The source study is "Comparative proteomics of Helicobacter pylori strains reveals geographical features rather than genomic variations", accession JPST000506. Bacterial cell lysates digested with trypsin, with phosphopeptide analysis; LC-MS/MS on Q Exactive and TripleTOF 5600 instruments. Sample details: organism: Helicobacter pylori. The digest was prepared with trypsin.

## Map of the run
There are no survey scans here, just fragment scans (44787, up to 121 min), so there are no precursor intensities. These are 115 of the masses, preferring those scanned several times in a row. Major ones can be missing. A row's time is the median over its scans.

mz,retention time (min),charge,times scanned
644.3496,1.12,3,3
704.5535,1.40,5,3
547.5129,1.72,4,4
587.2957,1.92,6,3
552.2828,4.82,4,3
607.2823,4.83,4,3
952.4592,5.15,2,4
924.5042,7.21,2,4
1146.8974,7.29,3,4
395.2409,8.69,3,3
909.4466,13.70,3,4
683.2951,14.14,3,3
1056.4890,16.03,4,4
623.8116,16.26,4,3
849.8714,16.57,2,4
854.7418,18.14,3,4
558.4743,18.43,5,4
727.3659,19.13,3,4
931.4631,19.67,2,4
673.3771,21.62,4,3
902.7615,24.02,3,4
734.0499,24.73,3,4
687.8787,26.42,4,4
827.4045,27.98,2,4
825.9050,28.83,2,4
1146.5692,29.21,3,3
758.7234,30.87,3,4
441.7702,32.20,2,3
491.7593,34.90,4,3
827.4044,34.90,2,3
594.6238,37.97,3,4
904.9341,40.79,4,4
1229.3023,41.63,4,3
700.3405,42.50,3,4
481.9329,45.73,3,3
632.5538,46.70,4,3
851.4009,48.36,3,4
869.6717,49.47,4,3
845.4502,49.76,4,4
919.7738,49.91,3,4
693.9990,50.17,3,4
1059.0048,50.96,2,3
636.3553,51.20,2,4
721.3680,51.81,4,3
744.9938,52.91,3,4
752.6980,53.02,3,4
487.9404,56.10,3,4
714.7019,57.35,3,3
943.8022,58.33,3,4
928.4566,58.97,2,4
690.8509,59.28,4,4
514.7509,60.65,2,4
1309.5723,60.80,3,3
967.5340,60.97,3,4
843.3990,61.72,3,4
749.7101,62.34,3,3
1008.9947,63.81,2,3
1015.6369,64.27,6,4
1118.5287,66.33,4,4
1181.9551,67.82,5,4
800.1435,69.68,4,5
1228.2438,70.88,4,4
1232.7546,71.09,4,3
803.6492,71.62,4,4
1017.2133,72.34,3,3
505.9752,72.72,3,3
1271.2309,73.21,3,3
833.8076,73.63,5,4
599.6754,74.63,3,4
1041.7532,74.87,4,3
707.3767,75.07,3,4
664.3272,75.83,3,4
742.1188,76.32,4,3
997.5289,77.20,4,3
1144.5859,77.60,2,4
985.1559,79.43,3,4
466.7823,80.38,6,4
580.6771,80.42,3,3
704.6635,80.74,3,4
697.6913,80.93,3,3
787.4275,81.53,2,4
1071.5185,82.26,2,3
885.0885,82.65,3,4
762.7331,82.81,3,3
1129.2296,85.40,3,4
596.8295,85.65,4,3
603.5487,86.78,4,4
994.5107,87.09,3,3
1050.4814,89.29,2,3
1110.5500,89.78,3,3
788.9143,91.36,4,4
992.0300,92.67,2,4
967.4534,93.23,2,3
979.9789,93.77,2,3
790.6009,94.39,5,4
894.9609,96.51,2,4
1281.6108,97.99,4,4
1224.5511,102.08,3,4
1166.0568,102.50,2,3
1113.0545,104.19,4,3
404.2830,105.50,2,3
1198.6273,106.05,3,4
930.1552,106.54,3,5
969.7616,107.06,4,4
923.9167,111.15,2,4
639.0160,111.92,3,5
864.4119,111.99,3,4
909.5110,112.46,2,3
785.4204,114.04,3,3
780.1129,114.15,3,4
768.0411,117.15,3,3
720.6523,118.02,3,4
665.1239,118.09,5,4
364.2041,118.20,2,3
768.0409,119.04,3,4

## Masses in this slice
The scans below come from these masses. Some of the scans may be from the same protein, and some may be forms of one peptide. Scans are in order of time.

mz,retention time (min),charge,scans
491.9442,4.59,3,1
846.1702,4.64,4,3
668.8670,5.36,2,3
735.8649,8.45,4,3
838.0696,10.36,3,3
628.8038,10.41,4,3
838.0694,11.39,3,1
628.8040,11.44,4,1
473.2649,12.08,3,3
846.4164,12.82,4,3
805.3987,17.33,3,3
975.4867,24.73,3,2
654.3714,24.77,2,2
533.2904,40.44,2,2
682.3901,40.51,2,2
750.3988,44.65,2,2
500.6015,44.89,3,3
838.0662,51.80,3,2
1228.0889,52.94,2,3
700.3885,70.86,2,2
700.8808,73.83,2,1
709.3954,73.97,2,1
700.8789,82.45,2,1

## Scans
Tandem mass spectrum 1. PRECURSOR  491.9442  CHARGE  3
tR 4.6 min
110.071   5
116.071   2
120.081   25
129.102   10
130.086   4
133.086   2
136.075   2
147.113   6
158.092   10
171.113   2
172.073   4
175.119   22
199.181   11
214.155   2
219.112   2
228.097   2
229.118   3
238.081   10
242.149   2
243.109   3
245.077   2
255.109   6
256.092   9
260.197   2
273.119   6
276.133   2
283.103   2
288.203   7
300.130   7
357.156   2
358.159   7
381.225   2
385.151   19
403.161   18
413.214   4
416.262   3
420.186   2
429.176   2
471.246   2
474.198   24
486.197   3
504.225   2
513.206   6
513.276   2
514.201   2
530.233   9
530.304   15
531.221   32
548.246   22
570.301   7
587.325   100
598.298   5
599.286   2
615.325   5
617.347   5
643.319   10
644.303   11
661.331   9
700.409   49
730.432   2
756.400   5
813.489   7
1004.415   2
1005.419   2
Fragment matches: 175.119 is y1, 288.203 is y2, 416.262 is y3, 530.304 is y4, 587.325 is y5, 700.409 is y6, 813.489 is y7, 273.119 is b2, 420.186 is b3, 548.246 is b5, 661.331 is b6, 513.276 is y4-17, 570.301 is y5-17, 255.109 is b2-18, 256.092 is b2-17, 403.161 is b3-17, 474.198 is b4-17, 530.233 is b5-18, 531.221 is b5-17, 643.319 is b6-18, 644.303 is b6-17, 756.400 is b7-18, 158.092 is a1, 171.113 is int GI, 172.073 is int GN, 214.155 is int QI-28, 219.112 is int FA, 242.149 is int QI, 243.109 is int NQ, 276.133 is int FAG, 300.130 is int GNQ, 413.214 is int IGNQ, 120.081 is imm(F)
Candidate: (cam)-QSFAGIIIGNQIR
Probability correct: 0.65
From: Cag pathogenicity island protein (cagA, Q9RF16), if the peptide is right

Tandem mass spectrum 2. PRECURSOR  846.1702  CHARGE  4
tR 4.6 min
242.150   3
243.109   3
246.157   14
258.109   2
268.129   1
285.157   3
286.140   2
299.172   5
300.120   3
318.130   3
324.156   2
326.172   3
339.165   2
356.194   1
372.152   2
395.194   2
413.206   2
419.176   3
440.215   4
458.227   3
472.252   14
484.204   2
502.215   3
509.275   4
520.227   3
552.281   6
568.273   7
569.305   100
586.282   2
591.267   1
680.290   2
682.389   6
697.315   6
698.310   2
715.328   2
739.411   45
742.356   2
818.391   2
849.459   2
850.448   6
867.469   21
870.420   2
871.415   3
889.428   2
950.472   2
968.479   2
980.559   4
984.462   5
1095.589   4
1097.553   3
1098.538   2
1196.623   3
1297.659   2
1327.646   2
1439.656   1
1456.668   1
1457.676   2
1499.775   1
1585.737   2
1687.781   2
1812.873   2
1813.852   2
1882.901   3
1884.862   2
Fragment matches: 246.157 is y2, 472.252 is y4, 569.305 is y5, 285.157 is y5^2, 682.389 is y6, 739.411 is y7, 867.469 is y8, 980.559 is y9, 1095.589 is y10, 1196.623 is y11, 1499.775 is y14, 458.227 is b4, 586.282 is b5, 715.328 is b6, 968.479 is b8, 1327.646 is b11, 1456.668 is b12, 1882.901 is b16, 552.281 is y5-17, 849.459 is y8-18, 850.448 is y8-17, 326.172 is b3-18, 440.215 is b4-18, 568.273 is b5-18, 697.315 is b6-18, 698.310 is b6-17, 950.472 is b8-18, 1439.656 is b12-17, 242.150 is int IQ, 243.109 is int NQ, 258.109 is int QE, 299.172 is int NIA, 300.120 is int TTD-18, 318.130 is int TTD, 324.156 is int PPE, 356.194 is int LNQ, 372.152 is int NQE, 395.194 is int PPEA, 419.176 is int TTTD, 742.356 is int PRPDFE
Candidate: ETLNQEPRPDFEQNIATTTTDIQGLPPEAR
Probability correct: 0.50
Lower-ranked matches: ETLNQEPRPDFEQNLATTTTDIQGLPPEAR 0.50
From: Cag pathogenicity island protein (cagA, Q9RF16)

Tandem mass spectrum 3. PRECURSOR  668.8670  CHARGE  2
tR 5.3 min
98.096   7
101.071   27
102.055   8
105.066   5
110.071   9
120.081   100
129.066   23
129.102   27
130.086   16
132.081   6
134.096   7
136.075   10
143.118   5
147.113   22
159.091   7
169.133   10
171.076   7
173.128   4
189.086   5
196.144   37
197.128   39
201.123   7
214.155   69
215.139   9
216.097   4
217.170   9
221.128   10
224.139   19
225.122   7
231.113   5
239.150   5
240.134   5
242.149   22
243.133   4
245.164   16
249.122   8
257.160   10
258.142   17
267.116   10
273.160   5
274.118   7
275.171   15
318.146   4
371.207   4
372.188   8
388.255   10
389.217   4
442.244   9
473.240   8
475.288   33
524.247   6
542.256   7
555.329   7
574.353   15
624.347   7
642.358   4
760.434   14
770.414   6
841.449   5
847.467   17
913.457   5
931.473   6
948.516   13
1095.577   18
Fragment matches: 147.113 is y1, 275.171 is y2, 388.255 is y3, 475.288 is y4, 574.353 is y5, 760.434 is y6, 847.467 is y7, 948.516 is y8, 1095.577 is y9, 242.149 is b2, 389.217 is b3, 129.102 is y1-18, 130.086 is y1-17, 257.160 is y2-18, 258.142 is y2-17, 224.139 is b2-18, 225.122 is b2-17, 371.207 is b3-18, 372.188 is b3-17, 473.240 is b4-17, 931.473 is b8-18, 101.071 is a1, 214.155 is a2, 171.076 is int TS-18, 173.128 is int SL-28, 189.086 is int TS, 201.123 is int SL, 221.128 is int FT-28, 231.113 is int FT-18, 249.122 is int FT, 274.118 is int SW, 120.081 is imm(F), 159.091 is imm(W)
Candidate: QIFTSWVSLQK
Probability correct: 0.99
From: Cag pathogenicity island protein (cagA, Q9RF16)

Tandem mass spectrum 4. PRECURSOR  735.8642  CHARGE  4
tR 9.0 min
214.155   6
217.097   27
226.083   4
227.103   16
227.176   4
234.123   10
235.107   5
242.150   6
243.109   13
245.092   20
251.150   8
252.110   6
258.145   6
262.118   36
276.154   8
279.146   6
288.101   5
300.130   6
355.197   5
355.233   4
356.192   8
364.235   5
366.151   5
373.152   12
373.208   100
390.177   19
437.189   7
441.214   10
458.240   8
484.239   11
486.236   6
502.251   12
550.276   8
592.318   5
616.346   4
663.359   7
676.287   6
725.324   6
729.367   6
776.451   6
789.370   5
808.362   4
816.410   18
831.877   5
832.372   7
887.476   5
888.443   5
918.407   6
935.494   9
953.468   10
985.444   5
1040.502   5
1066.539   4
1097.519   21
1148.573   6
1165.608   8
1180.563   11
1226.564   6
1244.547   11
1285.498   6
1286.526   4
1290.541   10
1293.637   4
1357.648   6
Fragment matches: 276.154 is y2, 373.208 is y3, 502.251 is y4, 816.410 is y7, 953.468 is y8, 1040.502 is y9, 1097.519 is y10, 1244.547 is y11, 1357.648 is y12, 831.877 is y15^2, 262.118 is b2, 390.177 is b3, 616.346 is b5, 1165.608 is b10, 258.145 is y2-18, 355.197 is y3-18, 484.239 is y4-18, 1180.563 is y11-64, 1293.637 is y12-64, 245.092 is b2-17, 373.152 is b3-17, 486.236 is b4-17, 1148.573 is b10-17, 234.123 is a2, 214.155 is int QL-28, 227.103 is int EP, 227.176 is int LL, 242.150 is int QL, 243.109 is int NQ, 251.150 is int IH, 252.110 is int HN, 300.130 is int NNA, 355.233 is int QLL, 356.192 is int NQL, 364.235 is int LIH, 366.151 is int HNN, 437.189 is int HNNA, 832.372 is y15^2 M+1
Candidate: FNQLLIHNNALSSMLM(ox)GSHSNIEPEK
Probability correct: 0.95
From: Cag pathogenicity island protein (cagA, Q9RF16)

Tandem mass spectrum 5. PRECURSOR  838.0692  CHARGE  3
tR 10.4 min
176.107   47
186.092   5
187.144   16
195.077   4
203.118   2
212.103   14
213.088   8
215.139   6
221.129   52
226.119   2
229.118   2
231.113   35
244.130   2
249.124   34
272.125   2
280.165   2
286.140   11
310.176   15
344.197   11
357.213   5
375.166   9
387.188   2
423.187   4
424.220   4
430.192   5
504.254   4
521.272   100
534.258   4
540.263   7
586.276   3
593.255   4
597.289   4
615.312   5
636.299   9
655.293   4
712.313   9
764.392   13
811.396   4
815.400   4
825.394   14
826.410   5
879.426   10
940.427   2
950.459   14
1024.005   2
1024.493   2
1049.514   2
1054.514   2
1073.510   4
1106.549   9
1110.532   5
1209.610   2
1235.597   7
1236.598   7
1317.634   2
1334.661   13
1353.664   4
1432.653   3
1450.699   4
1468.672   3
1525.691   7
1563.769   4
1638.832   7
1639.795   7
Fragment matches: 310.176 is y2, 424.220 is y3, 521.272 is y4, 636.299 is y5, 764.392 is y6, 879.426 is y7, 1106.549 is y10, 1235.597 is y11, 1334.661 is y12, 249.124 is b2, 534.258 is b5, 1317.634 is y12-17, 1432.653 is y13-17, 231.113 is b2-18, 344.197 is b3-18, 615.312 is b6-18, 221.129 is a2, 187.144 is int TL-28, 212.103 is int PN, 213.088 is int DP, 215.139 is int TL, 229.118 is int VE, 244.130 is int DK, 272.125 is int GDV, 286.140 is int LGD, 375.166 is int PNY, 387.188 is int TLGD, 430.192 is int ADKD, 1236.598 is y11 M+1
Candidate: FTLGDVEM(cam)LDVEGVADKDPNYK
Probability correct: 0.40
Lower-ranked matches: FTLGDVE(cam)MLDVEGVADKDPNYK 0.20; FTLGDVEMLD(cam)VEGVADKDPNYK 0.10
From: Cag pathogenicity island protein (cagA, Q9RF16), if the peptide is right

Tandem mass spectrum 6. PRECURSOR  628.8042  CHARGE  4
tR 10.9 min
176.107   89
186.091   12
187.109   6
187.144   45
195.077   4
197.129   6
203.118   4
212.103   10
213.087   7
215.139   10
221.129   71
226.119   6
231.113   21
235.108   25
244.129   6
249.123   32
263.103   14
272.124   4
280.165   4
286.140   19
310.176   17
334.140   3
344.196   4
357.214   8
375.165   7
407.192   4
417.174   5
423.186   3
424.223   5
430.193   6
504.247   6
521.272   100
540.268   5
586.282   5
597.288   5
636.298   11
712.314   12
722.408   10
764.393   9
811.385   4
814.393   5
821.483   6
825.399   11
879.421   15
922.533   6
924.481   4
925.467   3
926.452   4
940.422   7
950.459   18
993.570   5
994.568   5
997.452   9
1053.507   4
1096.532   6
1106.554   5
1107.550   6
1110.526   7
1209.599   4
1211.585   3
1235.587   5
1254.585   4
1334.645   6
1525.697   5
Fragment matches: 310.176 is y2, 424.223 is y3, 521.272 is y4, 636.298 is y5, 764.393 is y6, 879.421 is y7, 1106.554 is y10, 1235.587 is y11, 1334.645 is y12, 249.123 is b2, 407.192 is y3-17, 504.247 is y4-17, 231.113 is b2-18, 344.196 is b3-18, 221.129 is a2, 187.144 is int TL-28, 197.129 is int TL-18, 212.103 is int PN, 213.087 is int DP, 215.139 is int TL, 244.129 is int DK, 272.124 is int GDV, 286.140 is int LGD, 375.165 is int PNY, 417.174 is int VEM(cam), 430.193 is int ADKD, 1107.550 is y10 M+1
Candidate: FTLGDVEM(cam)LDVEGVADKDPNYK
Probability correct: 0.40
Lower-ranked matches: FTLGDVE(cam)MLDVEGVADKDPNYK 0.15; FTLGDVEMLD(cam)VEGVADKDPNYK 0.15
From: Cag pathogenicity island protein (cagA, Q9RF16), if the peptide is right

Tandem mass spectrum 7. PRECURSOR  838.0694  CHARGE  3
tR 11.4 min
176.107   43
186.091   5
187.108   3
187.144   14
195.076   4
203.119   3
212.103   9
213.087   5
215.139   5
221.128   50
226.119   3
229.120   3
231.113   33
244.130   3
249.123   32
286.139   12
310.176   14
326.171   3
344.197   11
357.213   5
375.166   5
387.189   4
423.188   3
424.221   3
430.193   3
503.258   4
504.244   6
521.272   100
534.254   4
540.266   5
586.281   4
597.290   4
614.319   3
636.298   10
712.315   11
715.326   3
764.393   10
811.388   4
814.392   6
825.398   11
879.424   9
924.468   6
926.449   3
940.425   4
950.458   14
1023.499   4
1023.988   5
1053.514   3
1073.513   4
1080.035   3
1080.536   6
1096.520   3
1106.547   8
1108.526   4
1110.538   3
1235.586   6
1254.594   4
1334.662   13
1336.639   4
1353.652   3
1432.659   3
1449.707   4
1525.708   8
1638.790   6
Fragment matches: 310.176 is y2, 424.221 is y3, 521.272 is y4, 636.298 is y5, 764.393 is y6, 879.424 is y7, 1106.547 is y10, 1235.586 is y11, 1334.662 is y12, 1449.707 is y13, 940.425 is y16^2, 249.123 is b2, 534.254 is b5, 503.258 is y4-18, 504.244 is y4-17, 1432.659 is y13-17, 231.113 is b2-18, 344.197 is b3-18, 221.128 is a2, 187.144 is int TL-28, 212.103 is int PN, 213.087 is int DP, 215.139 is int TL, 229.120 is int VE, 244.130 is int DK, 286.139 is int LGD, 375.166 is int PNY, 387.189 is int TLGD, 430.193 is int ADKD
Candidate: FTLGDVEM(cam)LDVEGVADKDPNYK
Probability correct: 0.45
Lower-ranked matches: FTLGDVE(cam)MLDVEGVADKDPNYK 0.25
From: Cag pathogenicity island protein (cagA, Q9RF16), if the peptide is right

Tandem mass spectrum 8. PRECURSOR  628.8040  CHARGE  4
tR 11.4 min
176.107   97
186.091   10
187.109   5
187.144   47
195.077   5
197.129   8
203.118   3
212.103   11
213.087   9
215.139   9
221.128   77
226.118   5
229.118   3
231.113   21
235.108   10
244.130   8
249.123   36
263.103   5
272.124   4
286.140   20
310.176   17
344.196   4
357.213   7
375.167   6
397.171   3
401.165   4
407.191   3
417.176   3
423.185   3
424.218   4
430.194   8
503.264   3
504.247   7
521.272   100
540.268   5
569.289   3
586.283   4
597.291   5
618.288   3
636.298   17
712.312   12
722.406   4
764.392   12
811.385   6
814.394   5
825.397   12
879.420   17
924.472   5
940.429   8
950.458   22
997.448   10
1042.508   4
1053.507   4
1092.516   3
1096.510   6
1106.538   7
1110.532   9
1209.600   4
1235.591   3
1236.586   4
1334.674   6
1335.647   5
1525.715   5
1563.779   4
Fragment matches: 310.176 is y2, 424.218 is y3, 521.272 is y4, 636.298 is y5, 764.392 is y6, 879.420 is y7, 1106.538 is y10, 1235.591 is y11, 1334.674 is y12, 940.429 is y16^2, 249.123 is b2, 407.191 is y3-17, 503.264 is y4-18, 504.247 is y4-17, 231.113 is b2-18, 344.196 is b3-18, 221.128 is a2, 187.144 is int TL-28, 197.129 is int TL-18, 212.103 is int PN, 213.087 is int DP, 215.139 is int TL, 229.118 is int VE, 244.130 is int DK, 272.124 is int GDV, 286.140 is int LGD, 375.167 is int PNY, 401.165 is int GDVE, 417.176 is int VEM(cam), 430.194 is int ADKD, 1236.586 is y11 M+1
Candidate: FTLGDVEM(cam)LDVEGVADKDPNYK
Probability correct: 0.45
Lower-ranked matches: FTLGDVE(cam)MLDVEGVADKDPNYK 0.15; FTLGDVEMLD(cam)VEGVADKDPNYK 0.15
From: Cag pathogenicity island protein (cagA, Q9RF16), if the peptide is right

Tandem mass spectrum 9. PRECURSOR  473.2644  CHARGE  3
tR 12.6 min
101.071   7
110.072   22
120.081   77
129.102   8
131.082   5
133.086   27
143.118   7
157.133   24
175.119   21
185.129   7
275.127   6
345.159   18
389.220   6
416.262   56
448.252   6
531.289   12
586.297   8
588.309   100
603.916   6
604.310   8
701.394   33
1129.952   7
Fragment matches: 175.119 is y1, 416.262 is y3, 531.289 is y4, 588.309 is y5, 701.394 is y6, 604.310 is b6, 345.159 is b3-18, 586.297 is b6-18, 101.071 is a1, 389.220 is int FAGI, 120.081 is imm(F)
Candidate: QSFAGIIIGDQIR
Probability correct: 0.99
From: Cag pathogenicity island protein (cagA, Q9RF16) (or a close relative)

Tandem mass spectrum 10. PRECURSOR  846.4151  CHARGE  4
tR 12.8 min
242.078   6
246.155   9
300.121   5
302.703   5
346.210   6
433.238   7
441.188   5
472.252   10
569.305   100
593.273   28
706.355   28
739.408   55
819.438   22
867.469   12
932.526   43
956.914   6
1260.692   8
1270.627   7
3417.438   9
Fragment matches: 246.155 is y2, 472.252 is y4, 569.305 is y5, 739.408 is y7, 867.469 is y8
Candidate: ETLDQEPRPDFEQNLATTTTDIQGLPPEAR
Probability correct: 0.60
From: Cag pathogenicity island protein (cagA, Q9RF16) (or a close relative), if the peptide is right

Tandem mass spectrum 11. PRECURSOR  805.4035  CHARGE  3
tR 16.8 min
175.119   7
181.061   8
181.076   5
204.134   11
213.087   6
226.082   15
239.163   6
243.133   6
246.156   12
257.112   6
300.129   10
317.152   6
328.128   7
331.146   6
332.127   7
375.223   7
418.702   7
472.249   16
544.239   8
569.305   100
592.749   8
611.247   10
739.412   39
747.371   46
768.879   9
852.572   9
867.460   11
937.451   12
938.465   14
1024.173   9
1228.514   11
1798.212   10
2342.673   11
Fragment matches: 175.119 is y1, 246.156 is y2, 472.249 is y4, 569.305 is y5, 739.412 is y7, 867.460 is y8, 213.087 is b2
Candidate: PDFEQNIATTTTNIQGLPPEAR via the M+1 peak
Probability correct: 0.45
Lower-ranked matches: PDFEQNLATTTTDIQGLPPEAR 0.20; PDFEQNIATTTTDIQGLPPEAR 0.20

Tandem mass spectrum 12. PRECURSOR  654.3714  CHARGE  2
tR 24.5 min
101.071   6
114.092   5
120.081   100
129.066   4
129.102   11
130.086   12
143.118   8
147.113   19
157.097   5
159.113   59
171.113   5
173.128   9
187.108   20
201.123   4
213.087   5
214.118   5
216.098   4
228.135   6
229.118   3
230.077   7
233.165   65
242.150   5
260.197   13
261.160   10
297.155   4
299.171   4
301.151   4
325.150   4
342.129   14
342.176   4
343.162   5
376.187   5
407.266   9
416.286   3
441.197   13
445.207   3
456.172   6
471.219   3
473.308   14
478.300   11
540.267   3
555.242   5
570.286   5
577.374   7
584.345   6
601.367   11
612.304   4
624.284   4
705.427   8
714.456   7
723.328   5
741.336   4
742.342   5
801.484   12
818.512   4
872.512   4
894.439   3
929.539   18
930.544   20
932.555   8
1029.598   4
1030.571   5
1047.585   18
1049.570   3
Fragment matches: 147.113 is y1, 260.197 is y2, 407.266 is y3, 478.300 is y4, 577.374 is y5, 705.427 is y6, 818.512 is y7, 932.555 is y8, 1047.585 is y9, 261.160 is b2, 376.187 is b3, 129.102 is y1-18, 130.086 is y1-17, 801.484 is y7-17, 233.165 is a2, 143.118 is int VA-28, 171.113 is int VA, 201.123 is int IN(deam)-28, 228.135 is int NL, 229.118 is int IN(deam), 230.077 is int N(deam)N, 242.150 is int LQ, 299.171 is int QVA, 343.162 is int IN(deam)N, 471.219 is int N(deam)NLQ, 101.071 is imm(Q), 120.081 is imm(F)
Candidate: FIN(deam)NLQVAFLK
Probability correct: 0.30
Lower-ranked matches: FIN(deam)NLQVAFIK 0.30; FIN(deam)NIQVAFLK 0.30
From: Cag pathogenicity island protein (cagA, Q9RF16)

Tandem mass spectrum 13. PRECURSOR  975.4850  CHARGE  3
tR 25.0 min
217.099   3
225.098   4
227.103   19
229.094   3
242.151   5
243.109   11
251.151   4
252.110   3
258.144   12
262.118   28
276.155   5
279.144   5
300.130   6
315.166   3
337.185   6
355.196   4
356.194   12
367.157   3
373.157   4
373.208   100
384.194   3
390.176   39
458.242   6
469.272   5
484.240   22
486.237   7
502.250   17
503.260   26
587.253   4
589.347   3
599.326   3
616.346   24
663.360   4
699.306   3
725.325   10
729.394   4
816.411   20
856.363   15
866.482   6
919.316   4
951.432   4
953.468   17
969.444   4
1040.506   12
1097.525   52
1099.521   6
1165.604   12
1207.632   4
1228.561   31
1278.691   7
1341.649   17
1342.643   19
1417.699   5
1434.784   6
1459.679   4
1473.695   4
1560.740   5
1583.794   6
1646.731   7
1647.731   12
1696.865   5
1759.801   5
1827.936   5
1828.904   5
Compared with scan 4, this peptide measures about 15.99 Da lighter. Shared peaks include that scan's b10, y2, y3, y4, y7, y8, y9 and y10. Moved by the same mass: scan 4's y11 to 1228.561, y12 to 1341.649.
Fragment matches: 276.155 is y2, 373.208 is y3, 502.250 is y4, 816.411 is y7, 953.468 is y8, 1040.506 is y9, 1097.525 is y10, 1228.561 is y11, 1341.649 is y12, 1646.731 is y15, 262.118 is b2, 390.176 is b3, 503.260 is b4, 616.346 is b5, 866.482 is b7, 1165.604 is b10, 1278.691 is b11, 1583.794 is b14, 1696.865 is b15, 1827.936 is b16, 258.144 is y2-18, 355.196 is y3-18, 484.240 is y4-18, 373.157 is b3-17, 486.237 is b4-17, 599.326 is b5-17, 225.098 is int SH, 227.103 is int EP, 229.094 is int NN, 242.151 is int QL, 243.109 is int NQ, 251.151 is int IH, 252.110 is int HN, 300.130 is int NNA, 315.166 is int SNI, 356.194 is int NQL, 469.272 is int NQLL, 1342.643 is y12 M+1, 1647.731 is y15 M+1
Candidate: FNQLLIHNNALSSMLMGSHSNIEPEK
Probability correct: 0.99
From: Cag pathogenicity island protein (cagA, Q9RF16)

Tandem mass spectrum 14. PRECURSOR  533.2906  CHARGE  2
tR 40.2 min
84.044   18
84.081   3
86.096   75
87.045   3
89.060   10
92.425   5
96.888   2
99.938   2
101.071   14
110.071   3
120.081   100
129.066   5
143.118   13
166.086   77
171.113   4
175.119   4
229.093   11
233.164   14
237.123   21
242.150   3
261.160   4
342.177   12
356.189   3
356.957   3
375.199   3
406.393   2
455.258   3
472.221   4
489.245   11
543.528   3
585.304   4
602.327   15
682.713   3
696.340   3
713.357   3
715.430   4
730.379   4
Fragment matches: 166.086 is y1, 237.123 is y2, 261.160 is b2, 375.199 is b3, 489.245 is b4, 602.327 is b5, 730.379 is b6, 472.221 is b4-17, 585.304 is b5-17, 713.357 is b6-17, 233.164 is a2, 143.118 is int VA-28, 171.113 is int VA, 229.093 is int NN, 242.150 is int LQ, 342.177 is int INN, 356.189 is int NLQ, 455.258 is int INNL, 84.044 is imm(Q-17), 86.096 is imm(L/I), 101.071 is imm(Q), 120.081 is imm(F)
Candidate: FINNLQVAF
Probability correct: 0.50
Lower-ranked matches: FINNIQVAF 0.50
From: Cag pathogenicity island protein (cagA, Q9RF16)

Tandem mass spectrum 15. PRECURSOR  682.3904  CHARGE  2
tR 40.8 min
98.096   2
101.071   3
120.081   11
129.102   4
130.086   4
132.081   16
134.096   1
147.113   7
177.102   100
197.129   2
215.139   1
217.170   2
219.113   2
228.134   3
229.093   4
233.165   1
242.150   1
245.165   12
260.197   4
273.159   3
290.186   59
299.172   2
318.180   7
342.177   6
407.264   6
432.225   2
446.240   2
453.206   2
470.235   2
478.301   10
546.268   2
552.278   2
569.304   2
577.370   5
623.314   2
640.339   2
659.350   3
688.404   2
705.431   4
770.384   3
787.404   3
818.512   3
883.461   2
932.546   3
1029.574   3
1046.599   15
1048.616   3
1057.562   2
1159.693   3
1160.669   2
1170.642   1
Fragment matches: 147.113 is y1, 260.197 is y2, 407.264 is y3, 478.301 is y4, 577.370 is y5, 705.431 is y6, 818.512 is y7, 932.546 is y8, 1046.599 is y9, 1159.693 is y10, 318.180 is b2, 432.225 is b3, 546.268 is b4, 659.350 is b5, 787.404 is b6, 129.102 is y1-18, 130.086 is y1-17, 688.404 is y6-17, 1029.574 is y9-17, 770.384 is b6-17, 177.102 is a1, 290.186 is a2, 219.113 is int AF, 228.134 is int IN, 229.093 is int NN, 242.150 is int LQ, 299.172 is int QVA, 342.177 is int INN, 446.240 is int QVAF, 470.235 is int NNLQ, 101.071 is imm(Q), 120.081 is imm(F)
Candidate: (cam)-FINNLQVAFLK
Probability correct: 0.30
Lower-ranked matches: (cam)-FINNLQVAFIK 0.30; (cam)-FINNIQVAFLK 0.30
From: Cag pathogenicity island protein (cagA, Q9RF16)

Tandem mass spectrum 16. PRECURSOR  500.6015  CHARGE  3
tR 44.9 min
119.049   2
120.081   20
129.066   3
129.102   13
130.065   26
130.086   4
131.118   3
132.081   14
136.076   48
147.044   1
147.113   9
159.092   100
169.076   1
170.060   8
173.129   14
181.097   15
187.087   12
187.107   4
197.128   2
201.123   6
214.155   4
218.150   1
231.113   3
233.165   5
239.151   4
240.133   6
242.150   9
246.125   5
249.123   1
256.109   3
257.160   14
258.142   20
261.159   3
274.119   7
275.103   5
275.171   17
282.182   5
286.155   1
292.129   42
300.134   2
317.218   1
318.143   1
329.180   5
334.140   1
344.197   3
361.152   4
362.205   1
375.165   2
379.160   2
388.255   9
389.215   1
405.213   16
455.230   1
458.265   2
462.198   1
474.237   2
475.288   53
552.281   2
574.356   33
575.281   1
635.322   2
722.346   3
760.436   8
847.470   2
Compared with scan 3, the neutral mass is about 163.06 Da heavier. Shared peaks include scan 3's y1, y2, y3, y4, y5, y6 and y7. Shifted by that mass: scan 3's b2 to 405.213 (b3 here), b3 to 552.281 (b4 here).
Fragment matches: 147.113 is y1, 275.171 is y2, 388.255 is y3, 475.288 is y4, 574.356 is y5, 760.436 is y6, 847.470 is y7, 292.129 is b2, 405.213 is b3, 552.281 is b4, 129.102 is y1-18, 130.086 is y1-17, 257.160 is y2-18, 258.142 is y2-17, 458.265 is y4-17, 274.119 is b2-18, 275.103 is b2-17, 635.322 is b5-18, 722.346 is b6-18, 173.129 is int SL-28, 187.107 is int VS, 201.123 is int SL, 214.155 is int QI-28, 231.113 is int FT-18, 233.165 is int IF-28, 242.150 is int QI, 249.123 is int FT, 261.159 is int IF, 286.155 is int WV, 329.180 is int SLQ, 344.197 is int IFT-18, 362.205 is int IFT, 375.165 is int TSW, 389.215 is int QIF, 474.237 is int TSWV, 120.081 is imm(F), 136.076 is imm(Y), 159.092 is imm(W)
Candidate: YQIFTSWVSLQK
Probability correct: 0.99
From: Cag pathogenicity island protein (cagA, Q9RF16)

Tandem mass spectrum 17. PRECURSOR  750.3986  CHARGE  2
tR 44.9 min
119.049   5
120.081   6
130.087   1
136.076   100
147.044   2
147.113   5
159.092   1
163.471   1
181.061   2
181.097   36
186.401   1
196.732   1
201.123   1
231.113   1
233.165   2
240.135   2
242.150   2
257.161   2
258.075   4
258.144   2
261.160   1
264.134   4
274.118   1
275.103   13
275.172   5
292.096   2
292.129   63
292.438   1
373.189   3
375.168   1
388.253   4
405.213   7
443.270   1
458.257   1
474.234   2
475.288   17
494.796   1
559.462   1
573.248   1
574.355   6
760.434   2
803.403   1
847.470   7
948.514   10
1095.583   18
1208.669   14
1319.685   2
The same neutral mass as scan 16, in a different charge state and at about the same time. Shared peaks include that scan's b3, y1, y2, y3, y4, y5, y6 and y7.
Fragment matches: 147.113 is y1, 275.172 is y2, 388.253 is y3, 475.288 is y4, 574.355 is y5, 760.434 is y6, 847.470 is y7, 948.514 is y8, 1095.583 is y9, 1208.669 is y10, 292.129 is b2, 405.213 is b3, 130.087 is y1-17, 257.161 is y2-18, 258.144 is y2-17, 458.257 is y4-17, 274.118 is b2-18, 275.103 is b2-17, 264.134 is a2, 201.123 is int SL, 233.165 is int IF-28, 242.150 is int QI, 261.160 is int IF, 373.189 is int SWV, 375.168 is int TSW, 474.234 is int TSWV, 120.081 is imm(F), 136.076 is imm(Y), 159.092 is imm(W)
Candidate: YQIFTSWVSLQK
Probability correct: 0.99
From: Cag pathogenicity island protein (cagA, Q9RF16)

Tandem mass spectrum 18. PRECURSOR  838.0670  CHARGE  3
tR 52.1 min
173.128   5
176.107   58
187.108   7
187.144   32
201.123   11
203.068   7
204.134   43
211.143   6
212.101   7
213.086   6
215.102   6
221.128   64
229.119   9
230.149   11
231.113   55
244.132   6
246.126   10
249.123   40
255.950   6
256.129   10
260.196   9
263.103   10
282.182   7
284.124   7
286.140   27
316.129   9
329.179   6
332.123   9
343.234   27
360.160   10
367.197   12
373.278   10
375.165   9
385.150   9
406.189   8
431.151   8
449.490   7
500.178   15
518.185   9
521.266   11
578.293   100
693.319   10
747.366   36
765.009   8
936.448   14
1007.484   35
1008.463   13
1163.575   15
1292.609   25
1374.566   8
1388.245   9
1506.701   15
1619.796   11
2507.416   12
Fragment matches: no ion series assigned
Candidate: not identified

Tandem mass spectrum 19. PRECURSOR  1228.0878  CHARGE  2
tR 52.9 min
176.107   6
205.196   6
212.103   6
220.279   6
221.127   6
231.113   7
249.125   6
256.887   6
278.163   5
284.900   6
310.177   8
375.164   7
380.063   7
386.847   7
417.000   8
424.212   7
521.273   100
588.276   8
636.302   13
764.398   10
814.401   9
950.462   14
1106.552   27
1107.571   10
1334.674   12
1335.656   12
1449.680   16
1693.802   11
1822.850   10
Fragment matches: 310.177 is y2, 424.212 is y3, 521.273 is y4, 636.302 is y5, 764.398 is y6, 950.462 is y8, 1106.552 is y10, 1334.674 is y12, 1449.680 is y13, 1693.802 is y15, 1822.850 is y16, 249.125 is b2, 231.113 is b2-18, 221.127 is a2, 212.103 is int PN, 375.164 is int PNY, 1107.571 is y10 M+1, 1335.656 is y12 M+1
Candidate: FTLGDVEMLDVEGVADKDPNYK
Probability correct: 0.90
Lower-ranked matches: FTLGDMEVLDVEGVADKDPNYK 0.05
From: Cag pathogenicity island protein (cagA, Q9RF16)

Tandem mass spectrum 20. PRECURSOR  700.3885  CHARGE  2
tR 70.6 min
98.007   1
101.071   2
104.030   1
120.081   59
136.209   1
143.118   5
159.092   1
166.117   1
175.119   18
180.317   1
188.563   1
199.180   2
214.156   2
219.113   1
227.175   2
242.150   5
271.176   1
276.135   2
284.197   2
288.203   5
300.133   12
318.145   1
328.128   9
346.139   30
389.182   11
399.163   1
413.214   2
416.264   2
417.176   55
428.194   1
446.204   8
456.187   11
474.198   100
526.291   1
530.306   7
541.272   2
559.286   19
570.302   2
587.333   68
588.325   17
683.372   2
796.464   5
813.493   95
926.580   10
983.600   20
Fragment matches: 175.119 is y1, 288.203 is y2, 416.264 is y3, 530.306 is y4, 587.333 is y5, 813.493 is y7, 926.580 is y8, 983.600 is y9, 346.139 is b3, 417.176 is b4, 474.198 is b5, 271.176 is y2-17, 570.302 is y5-17, 796.464 is y7-17, 328.128 is b3-18, 399.163 is b4-18, 456.187 is b5-18, 318.145 is a3, 389.182 is a4, 446.204 is a5, 199.180 is int II-28, 214.156 is int QI-28, 219.113 is int FA, 227.175 is int II, 242.150 is int QI, 276.135 is int FAG, 284.197 is int GII, 300.133 is int GNQ, 413.214 is int IGNQ, 101.071 is imm(Q), 120.081 is imm(F)
Candidate: (pyro)-QSFAGIIIGNQIR
Probability correct: 0.99
From: Cag pathogenicity island protein (cagA, Q9RF16)

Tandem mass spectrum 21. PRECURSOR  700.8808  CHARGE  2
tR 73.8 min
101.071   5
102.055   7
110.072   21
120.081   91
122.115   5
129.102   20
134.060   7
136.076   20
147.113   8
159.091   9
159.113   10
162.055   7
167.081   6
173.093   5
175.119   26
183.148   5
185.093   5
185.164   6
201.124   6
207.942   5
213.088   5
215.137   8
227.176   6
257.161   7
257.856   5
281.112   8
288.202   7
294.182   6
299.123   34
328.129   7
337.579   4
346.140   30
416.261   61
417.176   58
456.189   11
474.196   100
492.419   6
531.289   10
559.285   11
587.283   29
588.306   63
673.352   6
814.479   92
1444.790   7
Compared with scan 9, this peptide measures about 17.02 Da lighter. Recurring here: that scan's y1, y3, y4 and y5. Shifted by that mass: scan 9's b6 to 587.283.
Fragment matches: 175.119 is y1, 288.202 is y2, 416.261 is y3, 531.289 is y4, 588.306 is y5, 814.479 is y7, 346.140 is b3, 417.176 is b4, 474.196 is b5, 587.283 is b6, 328.129 is b3-18, 456.189 is b5-18, 559.285 is a6, 227.176 is int II, 101.071 is imm(Q), 120.081 is imm(F)
Candidate: (pyro)-QSFAGIIIGDQIR
Probability correct: 0.99
From: Cag pathogenicity island protein (cagA, Q9RF16) (or a close relative)

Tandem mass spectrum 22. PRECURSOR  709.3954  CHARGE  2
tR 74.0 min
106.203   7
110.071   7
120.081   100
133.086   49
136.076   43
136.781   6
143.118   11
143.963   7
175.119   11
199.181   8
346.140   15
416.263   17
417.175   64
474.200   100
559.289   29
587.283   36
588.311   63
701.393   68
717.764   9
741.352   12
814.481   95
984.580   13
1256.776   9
Same neutral mass as scan 9, at another charge, but 61 min later. Shared peaks include scan 9's y1, y3, y5 and y6.
Fragment matches: 175.119 is y1, 416.263 is y3, 588.311 is y5, 701.393 is y6, 814.481 is y7, 984.580 is y9, 346.140 is b3-17, 417.175 is b4-17, 474.200 is b5-17, 587.283 is b6-17, 120.081 is imm(F)
Candidate: QSFAGIIIGDQIR
Probability correct: 0.99
From: Cag pathogenicity island protein (cagA, Q9RF16) (or a close relative)

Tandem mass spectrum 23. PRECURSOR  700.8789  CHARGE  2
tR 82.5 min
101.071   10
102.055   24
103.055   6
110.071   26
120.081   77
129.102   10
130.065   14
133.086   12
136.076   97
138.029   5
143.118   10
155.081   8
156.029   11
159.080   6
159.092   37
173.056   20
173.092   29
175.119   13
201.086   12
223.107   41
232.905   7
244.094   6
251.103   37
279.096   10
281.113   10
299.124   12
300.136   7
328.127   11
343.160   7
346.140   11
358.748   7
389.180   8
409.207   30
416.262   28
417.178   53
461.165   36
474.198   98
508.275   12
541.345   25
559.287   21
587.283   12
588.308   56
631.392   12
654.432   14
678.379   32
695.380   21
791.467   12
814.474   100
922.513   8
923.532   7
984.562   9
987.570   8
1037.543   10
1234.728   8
The same precursor as scan 21, but 9 min later. The peaks in common include that scan's b3, b4, b5, b6, y1, y3, y5 and y7.
Fragment matches: 175.119 is y1, 416.262 is y3, 588.308 is y5, 814.474 is y7, 346.140 is b3, 417.178 is b4, 474.198 is b5, 587.283 is b6, 328.127 is b3-18, 389.180 is a4, 559.287 is a6, 101.071 is imm(Q), 120.081 is imm(F)
Candidate: (pyro)-QSFAGIIIGDQIR
Probability correct: 0.99
From: Cag pathogenicity island protein (cagA, Q9RF16) (or a close relative)
Likely also present: EAYDMLGIVFDK (2+, m/z 700.84): 201.086 is b2, 409.207 is y3, 508.275 is y4, 678.379 is y6, 791.467 is y7, 922.513 is y8, 1037.543 is y9

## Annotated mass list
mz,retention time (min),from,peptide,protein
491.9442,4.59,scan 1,(cam)-QSFAGIIIGNQIR (uncertain),"cagA, if the peptide is right"
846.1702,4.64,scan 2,ETLNQEPRPDFEQNIATTTTDIQGLPPEAR (I or L uncertain),cagA
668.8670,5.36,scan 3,QIFTSWVSLQK,cagA
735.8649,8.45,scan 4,FNQLLIHNNALSSMLM(ox)GSHSNIEPEK,cagA
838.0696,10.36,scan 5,FTLGDVEM(cam)LDVEGVADKDPNYK (only a guess),"cagA, if the peptide is right"
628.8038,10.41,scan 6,FTLGDVEM(cam)LDVEGVADKDPNYK (only a guess),"cagA, if the peptide is right"
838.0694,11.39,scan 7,FTLGDVEM(cam)LDVEGVADKDPNYK (only a guess),"cagA, if the peptide is right"
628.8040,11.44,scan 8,FTLGDVEM(cam)LDVEGVADKDPNYK (only a guess),"cagA, if the peptide is right"
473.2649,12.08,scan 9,QSFAGIIIGDQIR,cagA (or a close relative)
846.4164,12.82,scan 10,ETLDQEPRPDFEQNLATTTTDIQGLPPEAR (uncertain),"cagA (or a close relative), if the peptide is right"
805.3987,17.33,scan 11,PDFEQNIATTTTNIQGLPPEAR via the M+1 peak (only a guess),-
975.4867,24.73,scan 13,FNQLLIHNNALSSMLMGSHSNIEPEK,cagA
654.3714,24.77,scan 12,FIN(deam)NLQVAFLK (I or L uncertain),cagA
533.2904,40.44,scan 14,FINNLQVAF (I or L uncertain),cagA
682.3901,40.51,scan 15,(cam)-FINNLQVAFLK (I or L uncertain),cagA
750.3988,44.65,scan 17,YQIFTSWVSLQK,cagA
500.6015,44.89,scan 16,YQIFTSWVSLQK,cagA
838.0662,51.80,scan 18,no label,-
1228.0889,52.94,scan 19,FTLGDVEMLDVEGVADKDPNYK,cagA
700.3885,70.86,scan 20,(pyro)-QSFAGIIIGNQIR,cagA
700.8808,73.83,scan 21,(pyro)-QSFAGIIIGDQIR,cagA (or a close relative)
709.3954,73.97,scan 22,QSFAGIIIGDQIR,cagA (or a close relative)
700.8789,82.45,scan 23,(pyro)-QSFAGIIIGDQIR,cagA (or a close relative)

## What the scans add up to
- Scans 2, 3, 4, 9, 12, 13, 14, 15, 16, 17, 19, 20, 21, 22 and 23: 9 peptides of Cag pathogenicity island protein (cagA, Q9RF16). These scans cover residues 22-32, 118-129, 166-178, 227-256 and 268-315 of its 1173 residues. 1 of the peptides could also come from a close relative. Scans 1, 5, 6, 7, 8 and 10 may belong here too.